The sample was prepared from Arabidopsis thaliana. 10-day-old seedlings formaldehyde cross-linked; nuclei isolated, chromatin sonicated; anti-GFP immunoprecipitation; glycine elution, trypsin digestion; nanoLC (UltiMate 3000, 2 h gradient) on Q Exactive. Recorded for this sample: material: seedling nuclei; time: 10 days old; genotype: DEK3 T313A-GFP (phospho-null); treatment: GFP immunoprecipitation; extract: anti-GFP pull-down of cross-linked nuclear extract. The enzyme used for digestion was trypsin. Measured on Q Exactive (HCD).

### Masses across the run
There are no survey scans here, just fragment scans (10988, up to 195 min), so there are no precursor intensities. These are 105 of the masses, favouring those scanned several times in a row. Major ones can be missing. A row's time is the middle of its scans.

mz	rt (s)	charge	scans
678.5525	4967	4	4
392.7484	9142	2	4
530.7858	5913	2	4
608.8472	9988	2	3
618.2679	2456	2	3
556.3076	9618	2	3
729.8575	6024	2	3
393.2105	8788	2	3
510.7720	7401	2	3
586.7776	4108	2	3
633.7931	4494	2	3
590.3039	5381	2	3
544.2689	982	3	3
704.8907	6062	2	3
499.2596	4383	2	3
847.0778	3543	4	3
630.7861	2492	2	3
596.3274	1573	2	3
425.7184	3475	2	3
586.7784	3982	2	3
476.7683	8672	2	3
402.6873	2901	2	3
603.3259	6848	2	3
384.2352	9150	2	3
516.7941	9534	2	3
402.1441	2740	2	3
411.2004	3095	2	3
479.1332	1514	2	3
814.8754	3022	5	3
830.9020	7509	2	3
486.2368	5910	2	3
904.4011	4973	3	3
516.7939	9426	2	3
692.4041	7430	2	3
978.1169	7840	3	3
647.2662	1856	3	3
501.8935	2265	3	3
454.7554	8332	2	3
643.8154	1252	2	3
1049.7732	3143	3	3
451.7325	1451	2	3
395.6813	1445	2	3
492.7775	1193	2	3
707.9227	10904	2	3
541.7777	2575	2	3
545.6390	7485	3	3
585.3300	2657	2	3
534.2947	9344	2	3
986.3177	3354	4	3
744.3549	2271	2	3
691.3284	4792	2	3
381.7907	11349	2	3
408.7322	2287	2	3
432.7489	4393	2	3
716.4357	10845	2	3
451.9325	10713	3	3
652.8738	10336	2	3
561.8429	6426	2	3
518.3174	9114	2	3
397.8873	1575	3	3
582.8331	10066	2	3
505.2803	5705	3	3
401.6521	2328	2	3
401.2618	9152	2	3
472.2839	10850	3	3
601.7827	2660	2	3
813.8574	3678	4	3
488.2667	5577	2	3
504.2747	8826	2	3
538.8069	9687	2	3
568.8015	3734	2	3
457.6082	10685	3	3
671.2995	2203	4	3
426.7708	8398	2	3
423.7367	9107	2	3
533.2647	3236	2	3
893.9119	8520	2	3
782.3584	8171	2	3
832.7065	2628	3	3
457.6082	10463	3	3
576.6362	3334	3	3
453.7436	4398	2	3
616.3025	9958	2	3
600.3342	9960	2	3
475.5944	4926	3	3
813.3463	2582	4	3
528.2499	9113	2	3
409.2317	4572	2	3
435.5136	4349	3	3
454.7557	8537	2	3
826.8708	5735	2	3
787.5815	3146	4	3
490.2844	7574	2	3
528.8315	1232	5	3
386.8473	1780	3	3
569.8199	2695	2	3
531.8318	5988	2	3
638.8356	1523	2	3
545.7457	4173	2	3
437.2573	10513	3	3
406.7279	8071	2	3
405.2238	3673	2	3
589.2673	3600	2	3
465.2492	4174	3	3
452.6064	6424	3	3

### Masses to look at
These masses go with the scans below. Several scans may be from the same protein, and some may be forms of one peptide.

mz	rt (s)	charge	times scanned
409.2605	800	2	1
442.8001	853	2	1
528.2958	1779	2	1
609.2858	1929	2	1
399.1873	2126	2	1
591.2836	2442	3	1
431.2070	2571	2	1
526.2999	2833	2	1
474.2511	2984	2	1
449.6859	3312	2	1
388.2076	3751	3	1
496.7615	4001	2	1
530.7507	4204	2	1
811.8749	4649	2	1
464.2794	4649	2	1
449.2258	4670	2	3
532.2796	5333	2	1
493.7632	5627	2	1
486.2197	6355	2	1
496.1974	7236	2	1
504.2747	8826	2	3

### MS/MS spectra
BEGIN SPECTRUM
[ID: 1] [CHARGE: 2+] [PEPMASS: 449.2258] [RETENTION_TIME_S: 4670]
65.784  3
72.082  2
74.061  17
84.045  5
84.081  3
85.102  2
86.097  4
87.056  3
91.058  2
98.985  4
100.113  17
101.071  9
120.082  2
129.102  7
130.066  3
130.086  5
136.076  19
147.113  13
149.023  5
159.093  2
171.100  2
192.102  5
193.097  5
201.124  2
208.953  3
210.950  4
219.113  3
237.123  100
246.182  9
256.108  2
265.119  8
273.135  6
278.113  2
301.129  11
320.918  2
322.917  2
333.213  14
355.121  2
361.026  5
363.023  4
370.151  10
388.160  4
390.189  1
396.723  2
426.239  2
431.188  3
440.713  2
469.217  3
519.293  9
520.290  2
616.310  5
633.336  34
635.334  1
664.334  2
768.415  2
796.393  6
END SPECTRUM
Identified fragments: 147.113 -> y1 +K, 246.182 -> y2 +V, 333.213 -> y3 +S, 519.293 -> y4 +W, 633.336 -> y5 +N, 796.393 -> y6 +Y, 265.119 -> b2 +TY, 129.102 -> y1-H2O, 130.086 -> y1-NH3, 616.310 -> y5-NH3, 390.189 -> y6-NH3^2+, 74.061 -> a1, 237.123 -> a2, 440.713 -> precursor-NH3^2+, 273.135 -> internal-NW-CO, 278.113 -> internal-YN, 301.129 -> internal-NW, 370.151 -> internal-NWS-H2O, 388.160 -> internal-NWS, 72.082 -> immonium V, 84.081 -> immonium K-NH3, 87.056 -> immonium N, 136.076 -> immonium Y, 159.093 -> immonium W
Ranked matches:
1. TYNWSVK: 99%
Source protein: Large ribosomal subunit protein eL37y (RPL37B, Q43292) (or a close relative)

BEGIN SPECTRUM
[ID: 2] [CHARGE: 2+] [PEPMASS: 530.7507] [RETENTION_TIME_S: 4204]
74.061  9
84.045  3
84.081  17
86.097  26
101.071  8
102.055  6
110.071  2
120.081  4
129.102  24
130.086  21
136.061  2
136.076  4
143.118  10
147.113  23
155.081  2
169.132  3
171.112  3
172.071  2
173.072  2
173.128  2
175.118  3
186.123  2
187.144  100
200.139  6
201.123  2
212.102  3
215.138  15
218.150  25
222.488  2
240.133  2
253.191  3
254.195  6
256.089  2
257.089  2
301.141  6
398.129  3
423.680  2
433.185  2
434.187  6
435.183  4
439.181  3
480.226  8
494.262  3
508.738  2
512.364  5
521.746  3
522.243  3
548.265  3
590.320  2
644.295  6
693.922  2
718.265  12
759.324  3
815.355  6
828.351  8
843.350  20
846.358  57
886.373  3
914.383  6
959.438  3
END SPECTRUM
Identified fragments: 147.113 -> y1 +K, 218.150 -> y2 +A, 494.262 -> y4 +FE, 759.324 -> y6 +D[+21.9819]Q, 846.358 -> y7 +S, 423.680 -> y7^2+, 959.438 -> y8 +L, 480.226 -> y8^2+, 215.138 -> b2 +TL, 439.181 -> b4 +SD[+21.9819], 843.350 -> b7 +QFE, 914.383 -> b8 +A, 129.102 -> y1-H2O, 130.086 -> y1-NH3, 200.139 -> y2-H2O, 201.123 -> y2-NH3, 828.351 -> y7-H2O, 74.061 -> a1, 187.144 -> a2, 815.355 -> a7, 521.746 -> precursor-H2O^2+, 522.243 -> precursor-NH3^2+, 84.045 -> immonium E-H2O, 84.081 -> immonium K-NH3, 86.097 -> immonium L/I, 101.071 -> immonium Q, 102.055 -> immonium E, 120.081 -> immonium F
Ranked matches:
1. TLSDQFEAK with a sodium ion in place of a proton (+21.982 Da); the site is not settled: 90%
Source protein: Large ribosomal subunit protein eL19x (RPL19A, Q9SRX2) (or a close relative)

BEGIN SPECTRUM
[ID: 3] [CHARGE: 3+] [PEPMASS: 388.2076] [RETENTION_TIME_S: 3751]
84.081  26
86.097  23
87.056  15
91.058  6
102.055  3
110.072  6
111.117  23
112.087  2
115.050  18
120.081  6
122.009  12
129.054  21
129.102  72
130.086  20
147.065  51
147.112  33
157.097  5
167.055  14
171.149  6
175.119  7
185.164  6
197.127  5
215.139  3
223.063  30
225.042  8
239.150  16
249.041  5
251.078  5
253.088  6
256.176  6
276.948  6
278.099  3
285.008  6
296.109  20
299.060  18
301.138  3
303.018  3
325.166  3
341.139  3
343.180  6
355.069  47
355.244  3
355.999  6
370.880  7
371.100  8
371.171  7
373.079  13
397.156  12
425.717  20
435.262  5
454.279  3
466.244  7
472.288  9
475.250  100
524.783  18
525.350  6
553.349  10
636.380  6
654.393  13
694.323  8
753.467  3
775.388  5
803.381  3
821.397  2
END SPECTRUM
Identified fragments: 147.112 -> y1 +K, 296.109 -> y2 +C[+45.9877], 397.156 -> y3 +T, 694.323 -> y6 +PTV, 425.717 -> y7^2+ +R, 475.250 -> y8^2+ +V, 524.783 -> y9^2+ +V, 115.050 -> b2 +GG, 129.102 -> y1-H2O, 130.086 -> y1-NH3, 278.099 -> y2-H2O, 466.244 -> y8-H2O^2+, 87.056 -> a2, 355.244 -> internal-VVR, 454.279 -> internal-VRPT, 84.081 -> immonium K-NH3, 112.087 -> immonium R-NH3
Ranked matches:
1. GGVVRPTVTC[+45.9877]K: 90%
Source protein: Glycine-rich protein (C24_LOCUS18769, A0A5S9XUH5)

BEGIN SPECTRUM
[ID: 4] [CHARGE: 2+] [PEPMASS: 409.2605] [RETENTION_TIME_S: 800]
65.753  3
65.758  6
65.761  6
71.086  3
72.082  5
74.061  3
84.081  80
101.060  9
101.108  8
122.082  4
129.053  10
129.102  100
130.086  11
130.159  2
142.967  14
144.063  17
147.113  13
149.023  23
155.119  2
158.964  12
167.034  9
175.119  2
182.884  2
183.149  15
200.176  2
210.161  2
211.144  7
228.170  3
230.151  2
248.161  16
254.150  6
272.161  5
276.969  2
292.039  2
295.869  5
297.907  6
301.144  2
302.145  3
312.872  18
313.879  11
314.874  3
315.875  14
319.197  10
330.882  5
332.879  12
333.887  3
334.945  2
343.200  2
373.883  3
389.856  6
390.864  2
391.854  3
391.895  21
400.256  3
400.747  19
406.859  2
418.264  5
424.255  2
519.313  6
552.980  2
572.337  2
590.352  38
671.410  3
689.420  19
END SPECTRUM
Identified fragments: 147.113 -> y1 +K, 248.161 -> y2 +T, 319.197 -> y3 +A, 418.264 -> y4 +V, 519.313 -> y5 +T, 590.352 -> y6 +A, 689.420 -> y7 +V, 228.170 -> b2 +KV, 400.256 -> b4 +AT, 671.410 -> b7 +VAT, 129.102 -> y1-H2O, 130.086 -> y1-NH3, 230.151 -> y2-H2O, 572.337 -> y6-H2O, 210.161 -> b2-H2O, 211.144 -> b2-NH3, 101.108 -> a1, 200.176 -> a2, 400.747 -> precursor-NH3^2+, 254.150 -> internal-VAT-H2O, 272.161 -> internal-VAT, 343.200 -> internal-ATVA, 72.082 -> immonium V, 74.061 -> immonium T, 84.081 -> immonium K-NH3
Ranked matches:
1. KVATVATK: 99%
Source protein: Histone H1.1 (At1g06760, P26568)

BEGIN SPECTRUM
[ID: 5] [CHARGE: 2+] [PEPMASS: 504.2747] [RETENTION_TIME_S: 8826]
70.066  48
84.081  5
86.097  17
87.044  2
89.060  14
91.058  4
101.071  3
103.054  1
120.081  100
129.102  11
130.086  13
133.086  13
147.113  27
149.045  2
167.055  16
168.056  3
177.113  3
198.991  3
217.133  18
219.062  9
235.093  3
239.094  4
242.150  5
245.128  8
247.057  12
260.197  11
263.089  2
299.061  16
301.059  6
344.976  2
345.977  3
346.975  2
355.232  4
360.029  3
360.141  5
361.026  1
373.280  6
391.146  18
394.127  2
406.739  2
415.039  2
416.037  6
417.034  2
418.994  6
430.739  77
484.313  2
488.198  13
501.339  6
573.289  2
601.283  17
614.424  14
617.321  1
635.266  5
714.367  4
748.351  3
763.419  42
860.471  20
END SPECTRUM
Identified fragments: 147.113 -> y1 +K, 260.197 -> y2 +I, 373.280 -> y3 +I, 501.339 -> y4 +Q, 614.424 -> y5 +I, 763.419 -> y6 +C[+45.9877], 860.471 -> y7 +P, 430.739 -> y7^2+, 245.128 -> b2 +FP, 394.127 -> b3 +C[+45.9877], 635.266 -> b5 +IQ, 748.351 -> b6 +I, 129.102 -> y1-H2O, 130.086 -> y1-NH3, 484.313 -> y4-NH3, 217.133 -> a2, 219.062 -> internal-PC[+45.9877]-CO, 235.093 -> internal-C[+45.9877]I-CO, 242.150 -> internal-IQ, 247.057 -> internal-PC[+45.9877], 263.089 -> internal-C[+45.9877]I, 355.232 -> internal-IQI, 360.141 -> internal-PC[+45.9877]I, 391.146 -> internal-C[+45.9877]IQ, 488.198 -> internal-PC[+45.9877]IQ, 601.283 -> internal-PC[+45.9877]IQI, 714.367 -> internal-PC[+45.9877]IQII, 70.066 -> immonium P, 84.081 -> immonium K-NH3, 86.097 -> immonium L/I, 101.071 -> immonium Q, 120.081 -> immonium F
Ranked matches:
1. FPC[+45.9877]IQIIK: 90%
Source protein: Large ribosomal subunit protein eL20y (RPL18AB, P51418) (or a close relative)

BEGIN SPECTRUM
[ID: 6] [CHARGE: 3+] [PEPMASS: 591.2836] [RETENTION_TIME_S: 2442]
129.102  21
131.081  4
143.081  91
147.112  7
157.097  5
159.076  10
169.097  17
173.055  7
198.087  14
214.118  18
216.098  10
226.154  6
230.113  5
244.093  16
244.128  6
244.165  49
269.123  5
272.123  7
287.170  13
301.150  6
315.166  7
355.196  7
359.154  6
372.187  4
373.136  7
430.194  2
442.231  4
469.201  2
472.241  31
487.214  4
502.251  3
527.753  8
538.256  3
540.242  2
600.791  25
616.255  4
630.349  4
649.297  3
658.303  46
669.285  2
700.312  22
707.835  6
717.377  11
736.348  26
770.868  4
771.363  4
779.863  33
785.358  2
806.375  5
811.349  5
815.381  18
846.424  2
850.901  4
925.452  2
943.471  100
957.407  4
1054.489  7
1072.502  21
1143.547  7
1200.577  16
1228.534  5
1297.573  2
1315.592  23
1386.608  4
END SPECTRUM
Identified fragments: 147.112 -> y1 +K, 244.165 -> y2 +P, 502.251 -> y4 +EE, 630.349 -> y5 +K, 717.377 -> y6 +S, 846.424 -> y7 +E, 943.471 -> y8 +P, 472.241 -> y8^2+, 1072.502 -> y9 +E, 1143.547 -> y10 +A, 1200.577 -> y11 +G, 600.791 -> y11^2+, 1315.592 -> y12 +D, 658.303 -> y12^2+, 707.835 -> y13^2+ +V, 736.348 -> y14^2+ +G, 779.863 -> y15^2+ +S, 815.381 -> y16^2+ +A, 850.901 -> y17^2+ +A, 143.081 -> b2 +AA, 214.118 -> b3 +A, 301.150 -> b4 +S, 129.102 -> y1-H2O, 226.154 -> y2-H2O, 355.196 -> y3-H2O, 925.452 -> y8-H2O, 527.753 -> y9-H2O^2+, 1297.573 -> y12-H2O, 649.297 -> y12-H2O^2+, 770.868 -> y15-H2O^2+, 806.375 -> y16-H2O^2+, 811.349 -> b10-H2O, 131.081 -> internal-AS-CO, 157.097 -> internal-GV, 159.076 -> internal-AS, 173.055 -> internal-DG, 198.087 -> internal-ASG-H2O, 216.098 -> internal-ASG, 230.113 -> internal-AAS, 244.093 -> internal-DGA, 244.128 -> internal-SGV, 272.123 -> internal-GVD, 315.166 -> internal-ASGV, 359.154 -> internal-SGVD, 373.136 -> internal-DGAE, 442.231 -> internal-PESK, 700.312 -> internal-PESKEE, 771.363 -> y15-H2O^2+ isotope
Ranked matches:
1. AAASGVDGAEPESKEEPK: 99%
Source protein: Large ribosomal subunit protein cL37 (PSRP5, Q9LER7)

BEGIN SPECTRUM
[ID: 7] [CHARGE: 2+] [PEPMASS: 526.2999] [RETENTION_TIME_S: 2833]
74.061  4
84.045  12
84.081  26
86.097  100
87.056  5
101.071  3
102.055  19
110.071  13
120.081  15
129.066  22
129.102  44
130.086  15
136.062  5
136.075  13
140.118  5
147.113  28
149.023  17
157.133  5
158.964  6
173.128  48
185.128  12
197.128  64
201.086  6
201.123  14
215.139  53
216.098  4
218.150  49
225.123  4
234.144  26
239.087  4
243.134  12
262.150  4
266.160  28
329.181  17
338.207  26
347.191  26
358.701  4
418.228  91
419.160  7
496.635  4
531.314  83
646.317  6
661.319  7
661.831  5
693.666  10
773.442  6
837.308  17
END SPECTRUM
Identified fragments: no assignments
Ranked matches: unidentified

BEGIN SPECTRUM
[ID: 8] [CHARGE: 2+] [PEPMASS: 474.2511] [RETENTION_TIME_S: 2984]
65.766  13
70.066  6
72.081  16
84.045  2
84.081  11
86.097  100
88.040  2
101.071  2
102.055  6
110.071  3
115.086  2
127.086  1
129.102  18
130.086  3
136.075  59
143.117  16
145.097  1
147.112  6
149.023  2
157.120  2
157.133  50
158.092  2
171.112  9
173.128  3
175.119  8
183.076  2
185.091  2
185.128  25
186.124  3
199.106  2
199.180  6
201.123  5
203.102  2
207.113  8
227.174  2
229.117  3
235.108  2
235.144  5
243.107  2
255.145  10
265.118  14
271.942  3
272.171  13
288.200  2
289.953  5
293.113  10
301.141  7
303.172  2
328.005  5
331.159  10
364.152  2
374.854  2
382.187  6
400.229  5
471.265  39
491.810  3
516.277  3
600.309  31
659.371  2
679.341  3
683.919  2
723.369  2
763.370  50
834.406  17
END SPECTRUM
Identified fragments: 175.119 -> y1 +R, 272.171 -> y2 +P, 400.229 -> y3 +Q, 471.265 -> y4 +A, 600.309 -> y5 +E, 763.370 -> y6 +Y, 382.187 -> y6^2+, 834.406 -> y7 +A, 185.128 -> b2 +LA, 158.092 -> y1-NH3, 255.145 -> y2-NH3, 157.133 -> a2, 207.113 -> internal-AY-CO, 235.108 -> internal-AY, 265.118 -> internal-YE-CO, 293.113 -> internal-YE, 364.152 -> internal-AYE, 70.066 -> immonium P, 84.045 -> immonium E-H2O, 86.097 -> immonium L/I, 101.071 -> immonium Q, 102.055 -> immonium E, 136.075 -> immonium Y
Ranked matches:
1. LAYEAQPR: 99%
Source protein: Regulator of chromosome condensation (RCC1) family protein (At1g19880, F4HQZ1)

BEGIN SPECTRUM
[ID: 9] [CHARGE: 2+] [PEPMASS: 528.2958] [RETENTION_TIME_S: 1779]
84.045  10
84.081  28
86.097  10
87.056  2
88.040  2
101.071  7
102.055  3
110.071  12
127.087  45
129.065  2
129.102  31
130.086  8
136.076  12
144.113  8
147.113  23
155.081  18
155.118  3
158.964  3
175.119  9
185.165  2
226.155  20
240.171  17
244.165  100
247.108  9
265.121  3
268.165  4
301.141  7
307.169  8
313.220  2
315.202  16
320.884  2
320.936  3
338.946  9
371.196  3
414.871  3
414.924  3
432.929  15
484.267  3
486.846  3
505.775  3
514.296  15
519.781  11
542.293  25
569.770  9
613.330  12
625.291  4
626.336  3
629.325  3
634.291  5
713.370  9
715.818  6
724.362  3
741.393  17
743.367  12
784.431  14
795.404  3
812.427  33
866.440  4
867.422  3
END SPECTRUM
Identified fragments: 147.113 -> y1 +K, 244.165 -> y2 +P, 315.202 -> y3 +A, 626.336 -> y6 +SHS, 713.370 -> y7 +S, 741.393 -> b7, 371.196 -> b7^2+, 812.427 -> b8 +A, 129.102 -> y1-H2O, 130.086 -> y1-NH3, 226.155 -> y2-H2O, 724.362 -> b7-NH3, 795.404 -> b8-NH3, 784.431 -> a8, 519.781 -> precursor-NH3^2+, 84.081 -> immonium K-NH3, 86.097 -> immonium L/I, 110.071 -> immonium H
Ranked matches:
1. TKLSSHSAPK: 95%
Source protein: Protein RRP6-like 3 (RRP6L3, A9LLI8)

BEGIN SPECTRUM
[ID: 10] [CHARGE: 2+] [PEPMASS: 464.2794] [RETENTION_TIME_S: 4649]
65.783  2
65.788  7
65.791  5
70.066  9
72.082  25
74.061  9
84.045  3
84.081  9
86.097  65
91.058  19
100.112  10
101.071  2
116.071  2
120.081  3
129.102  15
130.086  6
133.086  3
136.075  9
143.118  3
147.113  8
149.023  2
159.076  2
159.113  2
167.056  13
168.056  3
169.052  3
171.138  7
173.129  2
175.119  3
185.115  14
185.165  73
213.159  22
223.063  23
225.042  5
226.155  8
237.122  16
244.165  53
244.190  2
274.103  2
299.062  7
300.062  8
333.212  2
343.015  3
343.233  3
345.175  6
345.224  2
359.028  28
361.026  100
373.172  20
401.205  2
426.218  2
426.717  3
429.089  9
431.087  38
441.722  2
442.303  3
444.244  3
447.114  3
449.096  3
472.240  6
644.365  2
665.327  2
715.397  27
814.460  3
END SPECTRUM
Identified fragments: 147.113 -> y1 +K, 244.165 -> y2 +P, 343.233 -> y3 +V, 442.303 -> y4 +V, 644.365 -> y6 +SD, 715.397 -> y7 +A, 814.460 -> y8 +V, 213.159 -> b2 +LV, 129.102 -> y1-H2O, 130.086 -> y1-NH3, 226.155 -> y2-H2O, 185.165 -> a2, 274.103 -> internal-ASD, 373.172 -> internal-VASD, 401.205 -> internal-SDVV, 70.066 -> immonium P, 72.082 -> immonium V, 84.081 -> immonium K-NH3, 86.097 -> immonium L/I
Ranked matches:
1. LVASDVVPK: 99%
Source protein: Sister-chromatid cohesion protein 3 (SCC3, O82265)

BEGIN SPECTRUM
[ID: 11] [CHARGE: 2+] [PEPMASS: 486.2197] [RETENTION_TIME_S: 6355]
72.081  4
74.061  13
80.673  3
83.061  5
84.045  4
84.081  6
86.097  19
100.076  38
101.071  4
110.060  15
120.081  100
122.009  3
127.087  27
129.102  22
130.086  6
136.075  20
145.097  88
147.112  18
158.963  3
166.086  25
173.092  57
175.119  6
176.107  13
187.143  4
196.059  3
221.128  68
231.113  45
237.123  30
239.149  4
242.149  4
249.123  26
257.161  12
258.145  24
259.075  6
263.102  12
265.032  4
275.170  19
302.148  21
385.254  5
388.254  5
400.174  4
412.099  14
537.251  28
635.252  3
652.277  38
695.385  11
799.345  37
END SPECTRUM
Identified fragments: 147.112 -> y1 +K, 275.170 -> y2 +Q, 388.254 -> y3 +L, 537.251 -> y4 +C[+45.9877], 652.277 -> y5 +D, 799.345 -> y6 +F, 400.174 -> y6^2+, 173.092 -> b2 +AT, 129.102 -> y1-H2O, 130.086 -> y1-NH3, 257.161 -> y2-H2O, 258.145 -> y2-NH3, 635.252 -> y5-NH3, 302.148 -> b3-H2O, 145.097 -> a2, 221.128 -> internal-TF-CO, 231.113 -> internal-TF-H2O, 242.149 -> internal-LQ, 249.123 -> internal-TF, 263.102 -> internal-FD, 265.032 -> internal-DC[+45.9877], 412.099 -> internal-FDC[+45.9877], 74.061 -> immonium T, 84.045 -> immonium Q-NH3, 84.081 -> immonium K-NH3, 86.097 -> immonium L/I, 101.071 -> immonium Q, 120.081 -> immonium F
Ranked matches:
1. ATFDC[+45.9877]LQK: 90%
Source protein: Small ribosomal subunit protein uS5x (RPS2C, P49688) (or a close relative)

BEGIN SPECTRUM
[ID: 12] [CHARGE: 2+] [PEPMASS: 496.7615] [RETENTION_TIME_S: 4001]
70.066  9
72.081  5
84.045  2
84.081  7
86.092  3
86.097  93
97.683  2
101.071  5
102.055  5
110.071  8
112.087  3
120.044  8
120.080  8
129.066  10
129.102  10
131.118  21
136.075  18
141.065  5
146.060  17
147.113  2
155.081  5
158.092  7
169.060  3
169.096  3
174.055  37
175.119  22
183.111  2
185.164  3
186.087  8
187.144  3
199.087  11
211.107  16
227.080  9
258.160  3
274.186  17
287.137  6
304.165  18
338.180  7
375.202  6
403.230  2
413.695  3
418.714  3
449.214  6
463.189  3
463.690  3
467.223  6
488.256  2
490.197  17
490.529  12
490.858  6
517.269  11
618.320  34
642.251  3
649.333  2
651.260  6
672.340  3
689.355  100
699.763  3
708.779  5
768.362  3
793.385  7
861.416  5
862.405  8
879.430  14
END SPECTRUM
Identified fragments: 175.119 -> y1 +R, 274.186 -> y2 +V, 403.230 -> y3 +E, 517.269 -> y4 +N, 618.320 -> y5 +T, 689.355 -> y6 +A, 879.430 -> y7 +W[+3.9949], 304.165 -> b2 +LW[+3.9949], 375.202 -> b3 +A, 158.092 -> y1-NH3, 861.416 -> y7-H2O, 862.405 -> y7-NH3, 72.081 -> immonium V, 84.045 -> immonium E-H2O, 86.097 -> immonium L/I, 102.055 -> immonium E, 112.087 -> immonium R-NH3
Ranked matches:
1. LW[+3.9949]ATNEVR: 90%
Source protein: Large ribosomal subunit protein eL20y (RPL18AB, P51418)

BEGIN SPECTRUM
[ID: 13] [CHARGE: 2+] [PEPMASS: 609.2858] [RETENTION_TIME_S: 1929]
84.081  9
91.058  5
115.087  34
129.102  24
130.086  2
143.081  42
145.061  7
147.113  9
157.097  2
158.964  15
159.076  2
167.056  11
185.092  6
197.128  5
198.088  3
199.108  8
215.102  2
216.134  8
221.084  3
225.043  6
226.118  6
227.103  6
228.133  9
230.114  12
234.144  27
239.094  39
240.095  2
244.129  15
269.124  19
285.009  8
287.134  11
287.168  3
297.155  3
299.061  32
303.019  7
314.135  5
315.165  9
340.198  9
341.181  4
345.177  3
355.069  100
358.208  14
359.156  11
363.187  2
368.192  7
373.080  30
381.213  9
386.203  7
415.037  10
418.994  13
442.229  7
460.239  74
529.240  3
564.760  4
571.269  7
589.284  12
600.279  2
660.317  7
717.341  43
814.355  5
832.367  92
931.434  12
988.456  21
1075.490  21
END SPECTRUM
Relative to scan 6, the neutral mass is about 554.27 Da lighter. Shared peaks include scan 6's b2 and y1. Shifted by that mass: scan 6's y10 to 589.284 (y5 here).
Identified fragments: 147.113 -> y1 +K, 234.144 -> y2 +S, 363.187 -> y3 +E, 460.239 -> y4 +P, 589.284 -> y5 +E, 660.317 -> y6 +A, 717.341 -> y7 +G, 832.367 -> y8 +D, 931.434 -> y9 +V, 988.456 -> y10 +G, 1075.490 -> y11 +S, 143.081 -> b2 +AA, 230.114 -> b3 +S, 287.134 -> b4 +G, 386.203 -> b5 +V, 129.102 -> y1-H2O, 130.086 -> y1-NH3, 216.134 -> y2-H2O, 345.177 -> y3-H2O, 442.229 -> y4-H2O, 571.269 -> y5-H2O, 814.355 -> y8-H2O, 529.240 -> y11-H2O^2+, 564.760 -> y12-H2O^2+, 269.124 -> b4-H2O, 368.192 -> b5-H2O, 115.087 -> a2, 358.208 -> a5, 600.279 -> precursor-H2O^2+, 145.061 -> internal-SG, 157.097 -> internal-GV, 159.076 -> internal-AS, 199.108 -> internal-EP-CO, 215.102 -> internal-VD, 226.118 -> internal-SGV-H2O, 227.103 -> internal-EP, 244.129 -> internal-SGV, 314.135 -> internal-PES, 315.165 -> internal-ASGV, 359.156 -> internal-SGVD, 84.081 -> immonium K-NH3
Ranked matches:
1. AASGVDGAEPESK: 99%
Source protein: Large ribosomal subunit protein cL37 (PSRP5, Q9LER7)

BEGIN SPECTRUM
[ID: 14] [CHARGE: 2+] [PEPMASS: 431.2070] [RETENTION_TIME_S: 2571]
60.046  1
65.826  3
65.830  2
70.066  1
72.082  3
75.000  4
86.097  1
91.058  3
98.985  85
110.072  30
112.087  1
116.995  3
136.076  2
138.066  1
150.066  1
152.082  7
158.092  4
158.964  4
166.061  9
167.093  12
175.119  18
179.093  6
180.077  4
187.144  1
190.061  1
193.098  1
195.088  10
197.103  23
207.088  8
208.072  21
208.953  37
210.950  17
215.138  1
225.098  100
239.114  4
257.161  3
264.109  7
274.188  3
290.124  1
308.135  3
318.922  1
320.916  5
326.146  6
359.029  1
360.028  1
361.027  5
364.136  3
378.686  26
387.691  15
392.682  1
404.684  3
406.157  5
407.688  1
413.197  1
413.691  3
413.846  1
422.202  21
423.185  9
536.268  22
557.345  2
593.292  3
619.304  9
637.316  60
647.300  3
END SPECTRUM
Identified fragments: 175.119 -> y1 +R, 274.188 -> y2 +V, 423.185 -> y3 +C[+45.9877], 536.268 -> y4 +L, 637.316 -> y5 +T, 387.691 -> y6^2+ +H, 225.098 -> b2 +SH, 326.146 -> b3 +T, 158.092 -> y1-NH3, 257.161 -> y2-NH3, 406.157 -> y3-NH3, 619.304 -> y5-H2O, 378.686 -> y6-H2O^2+, 207.088 -> b2-H2O, 308.135 -> b3-H2O, 60.046 -> a1, 197.103 -> a2, 422.202 -> precursor-H2O^2+, 187.144 -> internal-TL-CO, 215.138 -> internal-TL, 239.114 -> internal-HT, 364.136 -> internal-TLC[+45.9877], 72.082 -> immonium V, 86.097 -> immonium L/I, 110.072 -> immonium H, 112.087 -> immonium R-NH3
Ranked matches:
1. SHTLC[+45.9877]VR: 90%
Source protein: Large ribosomal subunit protein eL37y (RPL37B, Q43292) (or a close relative)

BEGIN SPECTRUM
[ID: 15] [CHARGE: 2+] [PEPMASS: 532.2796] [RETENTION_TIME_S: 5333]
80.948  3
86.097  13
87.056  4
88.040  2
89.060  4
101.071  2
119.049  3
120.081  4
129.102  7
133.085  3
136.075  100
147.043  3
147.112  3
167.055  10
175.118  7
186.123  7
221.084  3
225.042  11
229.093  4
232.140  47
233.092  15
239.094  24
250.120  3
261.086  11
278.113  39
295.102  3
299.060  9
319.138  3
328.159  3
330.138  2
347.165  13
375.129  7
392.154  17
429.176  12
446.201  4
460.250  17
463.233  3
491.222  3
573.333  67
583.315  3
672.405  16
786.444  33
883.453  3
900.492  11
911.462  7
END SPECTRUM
Identified fragments: 175.118 -> y1 +R, 232.140 -> y2 +G, 347.165 -> y3 +D, 460.250 -> y4 +L, 573.333 -> y5 +L, 672.405 -> y6 +V, 786.444 -> y7 +N, 900.492 -> y8 +N, 278.113 -> b2 +YN, 392.154 -> b3 +N, 491.222 -> b4 +V, 330.138 -> y3-NH3, 883.453 -> y8-NH3, 261.086 -> b2-NH3, 375.129 -> b3-NH3, 250.120 -> a2, 229.093 -> internal-NN, 328.159 -> internal-NNV, 86.097 -> immonium L/I, 87.056 -> immonium N, 88.040 -> immonium D, 136.075 -> immonium Y
Ranked matches:
1. YNNVLLDGR: 99%
Source protein: THO complex subunit 4D (ALY4, Q6NQ72) (or a close relative)

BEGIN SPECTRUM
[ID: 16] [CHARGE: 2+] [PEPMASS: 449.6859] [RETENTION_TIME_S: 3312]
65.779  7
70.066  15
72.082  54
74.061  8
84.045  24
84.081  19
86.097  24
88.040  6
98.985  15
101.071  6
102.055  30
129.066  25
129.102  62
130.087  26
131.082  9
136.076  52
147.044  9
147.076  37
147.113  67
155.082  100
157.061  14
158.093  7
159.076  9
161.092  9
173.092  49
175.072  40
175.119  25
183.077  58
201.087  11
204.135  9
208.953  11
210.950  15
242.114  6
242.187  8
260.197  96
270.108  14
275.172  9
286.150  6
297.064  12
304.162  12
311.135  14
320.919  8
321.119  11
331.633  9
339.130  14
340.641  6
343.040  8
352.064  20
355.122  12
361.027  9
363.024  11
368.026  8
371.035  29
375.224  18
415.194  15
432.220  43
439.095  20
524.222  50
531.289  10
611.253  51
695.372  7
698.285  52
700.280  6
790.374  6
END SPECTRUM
Identified fragments: 147.113 -> y1 +K, 260.197 -> y2 +L, 375.224 -> y3 +D, 524.222 -> y4 +C[+45.9877], 611.253 -> y5 +S, 698.285 -> y6 +S, 201.087 -> b2 +EA, 129.102 -> y1-H2O, 130.087 -> y1-NH3, 242.187 -> y2-H2O, 340.641 -> y6-H2O^2+, 183.077 -> b2-H2O, 270.108 -> b3-H2O, 102.055 -> a1, 173.092 -> a2, 352.064 -> internal-SC[+45.9877]D, 439.095 -> internal-SSC[+45.9877]D, 84.045 -> immonium E-H2O, 84.081 -> immonium K-NH3, 86.097 -> immonium L/I, 88.040 -> immonium D
Ranked matches:
1. EASSC[+45.9877]DLK: 90%
Source protein: Small ribosomal subunit protein eS1z (RPS3AA, Q9CAV0) (or a close relative)

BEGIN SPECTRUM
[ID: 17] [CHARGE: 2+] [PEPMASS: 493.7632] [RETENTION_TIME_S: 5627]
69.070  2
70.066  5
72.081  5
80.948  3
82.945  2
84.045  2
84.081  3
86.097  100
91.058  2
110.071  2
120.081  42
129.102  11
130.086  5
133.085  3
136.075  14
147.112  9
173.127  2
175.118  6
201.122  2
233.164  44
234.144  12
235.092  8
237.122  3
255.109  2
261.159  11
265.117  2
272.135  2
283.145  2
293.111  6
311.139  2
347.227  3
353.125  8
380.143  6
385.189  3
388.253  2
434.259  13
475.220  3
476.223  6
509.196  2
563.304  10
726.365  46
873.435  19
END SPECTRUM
Identified fragments: 147.112 -> y1 +K, 234.144 -> y2 +S, 347.227 -> y3 +L, 434.259 -> y4 +S, 563.304 -> y5 +E, 726.365 -> y6 +Y, 873.435 -> y7 +F, 261.159 -> b2 +IF, 129.102 -> y1-H2O, 130.086 -> y1-NH3, 233.164 -> a2, 173.127 -> internal-SL-CO, 201.122 -> internal-SL, 265.117 -> internal-YE-CO, 283.145 -> internal-FY-CO, 293.111 -> internal-YE, 311.139 -> internal-FY, 380.143 -> internal-YES, 84.045 -> immonium E-H2O, 84.081 -> immonium K-NH3, 86.097 -> immonium L/I, 120.081 -> immonium F, 136.075 -> immonium Y
Ranked matches:
1. IFYESLSK: 99%
Source protein: hypothetical protein (AT9943_LOCUS18904, A0A7G2FCX3)

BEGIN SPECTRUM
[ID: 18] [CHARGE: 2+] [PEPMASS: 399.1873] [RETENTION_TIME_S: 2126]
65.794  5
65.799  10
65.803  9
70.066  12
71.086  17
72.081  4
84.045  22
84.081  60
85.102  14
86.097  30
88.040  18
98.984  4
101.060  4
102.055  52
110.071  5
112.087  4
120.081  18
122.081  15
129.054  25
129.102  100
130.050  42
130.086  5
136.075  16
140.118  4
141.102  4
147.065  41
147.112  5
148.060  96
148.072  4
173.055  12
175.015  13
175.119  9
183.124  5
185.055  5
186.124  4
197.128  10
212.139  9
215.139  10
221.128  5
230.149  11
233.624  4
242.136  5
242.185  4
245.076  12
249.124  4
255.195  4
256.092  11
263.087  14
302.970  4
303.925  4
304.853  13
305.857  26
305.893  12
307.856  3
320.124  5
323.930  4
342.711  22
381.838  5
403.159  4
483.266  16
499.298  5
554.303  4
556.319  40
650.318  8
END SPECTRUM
Identified fragments: 148.060 -> y1 +E, 263.087 -> y2 +D, 230.149 -> b2 +KT, 650.318 -> b6, 130.050 -> y1-H2O, 245.076 -> y2-H2O, 212.139 -> b2-H2O, 320.124 -> internal-FGD, 84.045 -> immonium E-H2O, 84.081 -> immonium K-NH3, 88.040 -> immonium D, 102.055 -> immonium E, 120.081 -> immonium F
Ranked matches:
1. KTTFGDE: 85%
Source protein: Nucleolin 1 (NUCL1, Q9FVQ1)

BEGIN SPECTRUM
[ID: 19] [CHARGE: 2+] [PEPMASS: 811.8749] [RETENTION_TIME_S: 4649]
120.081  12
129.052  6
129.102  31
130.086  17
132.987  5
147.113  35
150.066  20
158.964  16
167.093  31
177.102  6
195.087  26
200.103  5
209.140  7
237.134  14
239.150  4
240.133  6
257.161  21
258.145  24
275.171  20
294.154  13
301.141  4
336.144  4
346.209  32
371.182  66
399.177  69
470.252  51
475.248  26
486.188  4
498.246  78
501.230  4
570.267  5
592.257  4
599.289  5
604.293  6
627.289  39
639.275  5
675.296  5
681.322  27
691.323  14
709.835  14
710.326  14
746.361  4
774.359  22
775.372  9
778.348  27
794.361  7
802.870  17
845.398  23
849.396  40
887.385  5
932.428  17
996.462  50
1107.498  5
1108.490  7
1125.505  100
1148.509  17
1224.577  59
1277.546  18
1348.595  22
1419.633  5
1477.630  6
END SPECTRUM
Identified fragments: 147.113 -> y1 +K, 275.171 -> y2 +Q, 346.209 -> y3 +A, 475.248 -> y4 +E, 604.293 -> y5 +E, 691.323 -> y6 +S, 778.348 -> y7 +S, 849.396 -> y8 +A, 996.462 -> y9 +F, 1125.505 -> y10 +E, 1224.577 -> y11 +V, 681.322 -> y12^2+ +H, 709.835 -> y13^2+ +G, 399.177 -> b4, 498.246 -> b5 +V, 627.289 -> b6 +E, 774.359 -> b7 +F, 845.398 -> b8 +A, 932.428 -> b9 +S, 1148.509 -> b11 +SE, 1277.546 -> b12 +E, 639.275 -> b12^2+, 1348.595 -> b13 +A, 129.102 -> y1-H2O, 130.086 -> y1-NH3, 257.161 -> y2-H2O, 258.145 -> y2-NH3, 1107.498 -> y10-H2O, 1108.490 -> y10-NH3, 501.230 -> b10-H2O^2+, 177.102 -> a2, 371.182 -> a4, 470.252 -> a5, 746.361 -> a7, 802.870 -> precursor-H2O^2+, 167.093 -> internal-GH-CO, 195.087 -> internal-GH, 200.103 -> internal-AQ, 209.140 -> internal-HV-CO, 237.134 -> internal-HV, 294.154 -> internal-GHV, 120.081 -> immonium F
Ranked matches:
1. GFGHVEFASSEEAQK: 99%
Source protein: Nucleolin 1 (NUCL1, Q9FVQ1)

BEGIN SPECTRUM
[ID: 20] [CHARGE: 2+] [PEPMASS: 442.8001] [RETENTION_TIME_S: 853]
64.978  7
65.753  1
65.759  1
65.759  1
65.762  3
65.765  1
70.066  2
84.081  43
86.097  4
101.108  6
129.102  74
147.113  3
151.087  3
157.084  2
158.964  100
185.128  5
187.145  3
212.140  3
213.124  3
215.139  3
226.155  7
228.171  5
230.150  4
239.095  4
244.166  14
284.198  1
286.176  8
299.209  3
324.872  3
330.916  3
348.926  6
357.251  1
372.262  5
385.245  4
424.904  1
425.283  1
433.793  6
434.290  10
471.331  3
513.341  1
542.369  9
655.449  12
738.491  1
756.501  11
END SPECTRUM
Identified fragments: 147.113 -> y1 +K, 244.166 -> y2 +P, 372.262 -> y3 +K, 471.331 -> y4 +V, 542.369 -> y5 +A, 655.449 -> y6 +I, 756.501 -> y7 +T, 230.150 -> b2 +KT, 513.341 -> b5 +IAV, 738.491 -> b7 +KP, 129.102 -> y1-H2O, 226.155 -> y2-H2O, 212.140 -> b2-H2O, 213.124 -> b2-NH3, 101.108 -> a1, 433.793 -> precursor-H2O^2+, 434.290 -> precursor-NH3^2+, 284.198 -> internal-IAV, 286.176 -> internal-TIA, 299.209 -> internal-AVK, 385.245 -> internal-TIAV, 70.066 -> immonium P, 84.081 -> immonium K-NH3, 86.097 -> immonium L/I
Ranked matches:
1. KTIAVKPK: 99%
Source protein: Histone H1.1 (At1g06760, P26568)

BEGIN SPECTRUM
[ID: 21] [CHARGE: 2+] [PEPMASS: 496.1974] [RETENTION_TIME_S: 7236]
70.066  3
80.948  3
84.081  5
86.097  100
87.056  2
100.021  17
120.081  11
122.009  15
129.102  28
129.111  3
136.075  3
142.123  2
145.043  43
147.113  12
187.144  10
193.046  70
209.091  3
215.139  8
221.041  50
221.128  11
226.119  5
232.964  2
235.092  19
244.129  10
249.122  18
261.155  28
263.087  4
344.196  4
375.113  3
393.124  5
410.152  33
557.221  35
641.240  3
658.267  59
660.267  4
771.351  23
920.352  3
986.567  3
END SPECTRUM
Identified fragments: 147.113 -> y1 +K, 261.155 -> y2 +N, 410.152 -> y3 +C[+45.9877], 557.221 -> y4 +F, 658.267 -> y5 +T, 771.351 -> y6 +I, 920.352 -> y7 +C[+45.9877], 221.041 -> b2 +AC[+45.9877], 129.102 -> y1-H2O, 244.129 -> y2-NH3, 393.124 -> y3-NH3, 641.240 -> y5-NH3, 193.046 -> a2, 187.144 -> internal-IT-CO, 215.139 -> internal-IT, 221.128 -> internal-TF-CO, 235.092 -> internal-C[+45.9877]I-CO, 249.122 -> internal-TF, 263.087 -> internal-C[+45.9877]I, 84.081 -> immonium K-NH3, 86.097 -> immonium L/I, 87.056 -> immonium N, 120.081 -> immonium F
Ranked matches:
1. AC[+45.9877]ITFC[+45.9877]NK: 90%
Source protein: Gibberellin-regulated protein 4 (GASA4, P46690)

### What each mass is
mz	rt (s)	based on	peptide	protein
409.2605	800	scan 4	KVATVATK	At1g06760
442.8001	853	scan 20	KTIAVKPK	At1g06760
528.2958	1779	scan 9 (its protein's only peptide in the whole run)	TKLSSHSAPK	RRP6L3 (rests on one peptide)
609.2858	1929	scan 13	AASGVDGAEPESK	PSRP5
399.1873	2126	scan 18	KTTFGDE	NUCL1
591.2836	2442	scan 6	AAASGVDGAEPESKEEPK	PSRP5
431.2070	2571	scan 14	SHTLC[+45.9877]VR	RPL37B (or a close relative)
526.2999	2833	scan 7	unknown	-
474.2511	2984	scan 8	LAYEAQPR	Regulator of chromosome condensation (RCC1) family protein (F4HQZ1)
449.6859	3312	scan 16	EASSC[+45.9877]DLK	RPS3AA (or a close relative)
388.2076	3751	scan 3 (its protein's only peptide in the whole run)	GGVVRPTVTC[+45.9877]K	Glycine-rich protein (A0A5S9XUH5) (rests on one peptide)
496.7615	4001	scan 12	LW[+3.9949]ATNEVR	RPL18AB
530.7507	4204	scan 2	TLSDQFEAK with a sodium ion in place of a proton (+21.982 Da); the site is not settled	RPL19A (or a close relative)
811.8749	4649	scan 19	GFGHVEFASSEEAQK	NUCL1
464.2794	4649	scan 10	LVASDVVPK	SCC3
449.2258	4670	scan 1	TYNWSVK	RPL37B (or a close relative)
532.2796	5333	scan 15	YNNVLLDGR	ALY4 (or a close relative)
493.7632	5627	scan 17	IFYESLSK	hypothetical protein (A0A7G2FCX3)
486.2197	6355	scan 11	ATFDC[+45.9877]LQK	RPS2C (or a close relative)
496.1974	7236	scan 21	AC[+45.9877]ITFC[+45.9877]NK	GASA4
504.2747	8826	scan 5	FPC[+45.9877]IQIIK	RPL18AB (or a close relative)

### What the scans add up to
- Scans 1 and 14: 2 peptides of Large ribosomal subunit protein eL37y (RPL37B, Q43292). These scans cover residues 15-21 and 46-52 of its 95 residues. Each could also come from a close relative.
- Scans 4 and 20: 2 peptides of Histone H1.1 (At1g06760, P26568). These scans cover residues 172-179 and 240-247 of its 274 residues.
- Scans 5 and 12: 2 peptides of Large ribosomal subunit protein eL20y (RPL18AB, P51418). These scans cover residues 31-38 and 120-127 of its 178 residues. 1 of the peptides could also come from a close relative.
- Scans 6 and 13: 2 peptides of Large ribosomal subunit protein cL37 (PSRP5, Q9LER7). These scans cover residues 65-82 of its 148 residues.
- Scans 18 and 19: 2 peptides of Nucleolin 1 (NUCL1, Q9FVQ1). These scans cover residues 339-353 and 551-557 of its 557 residues.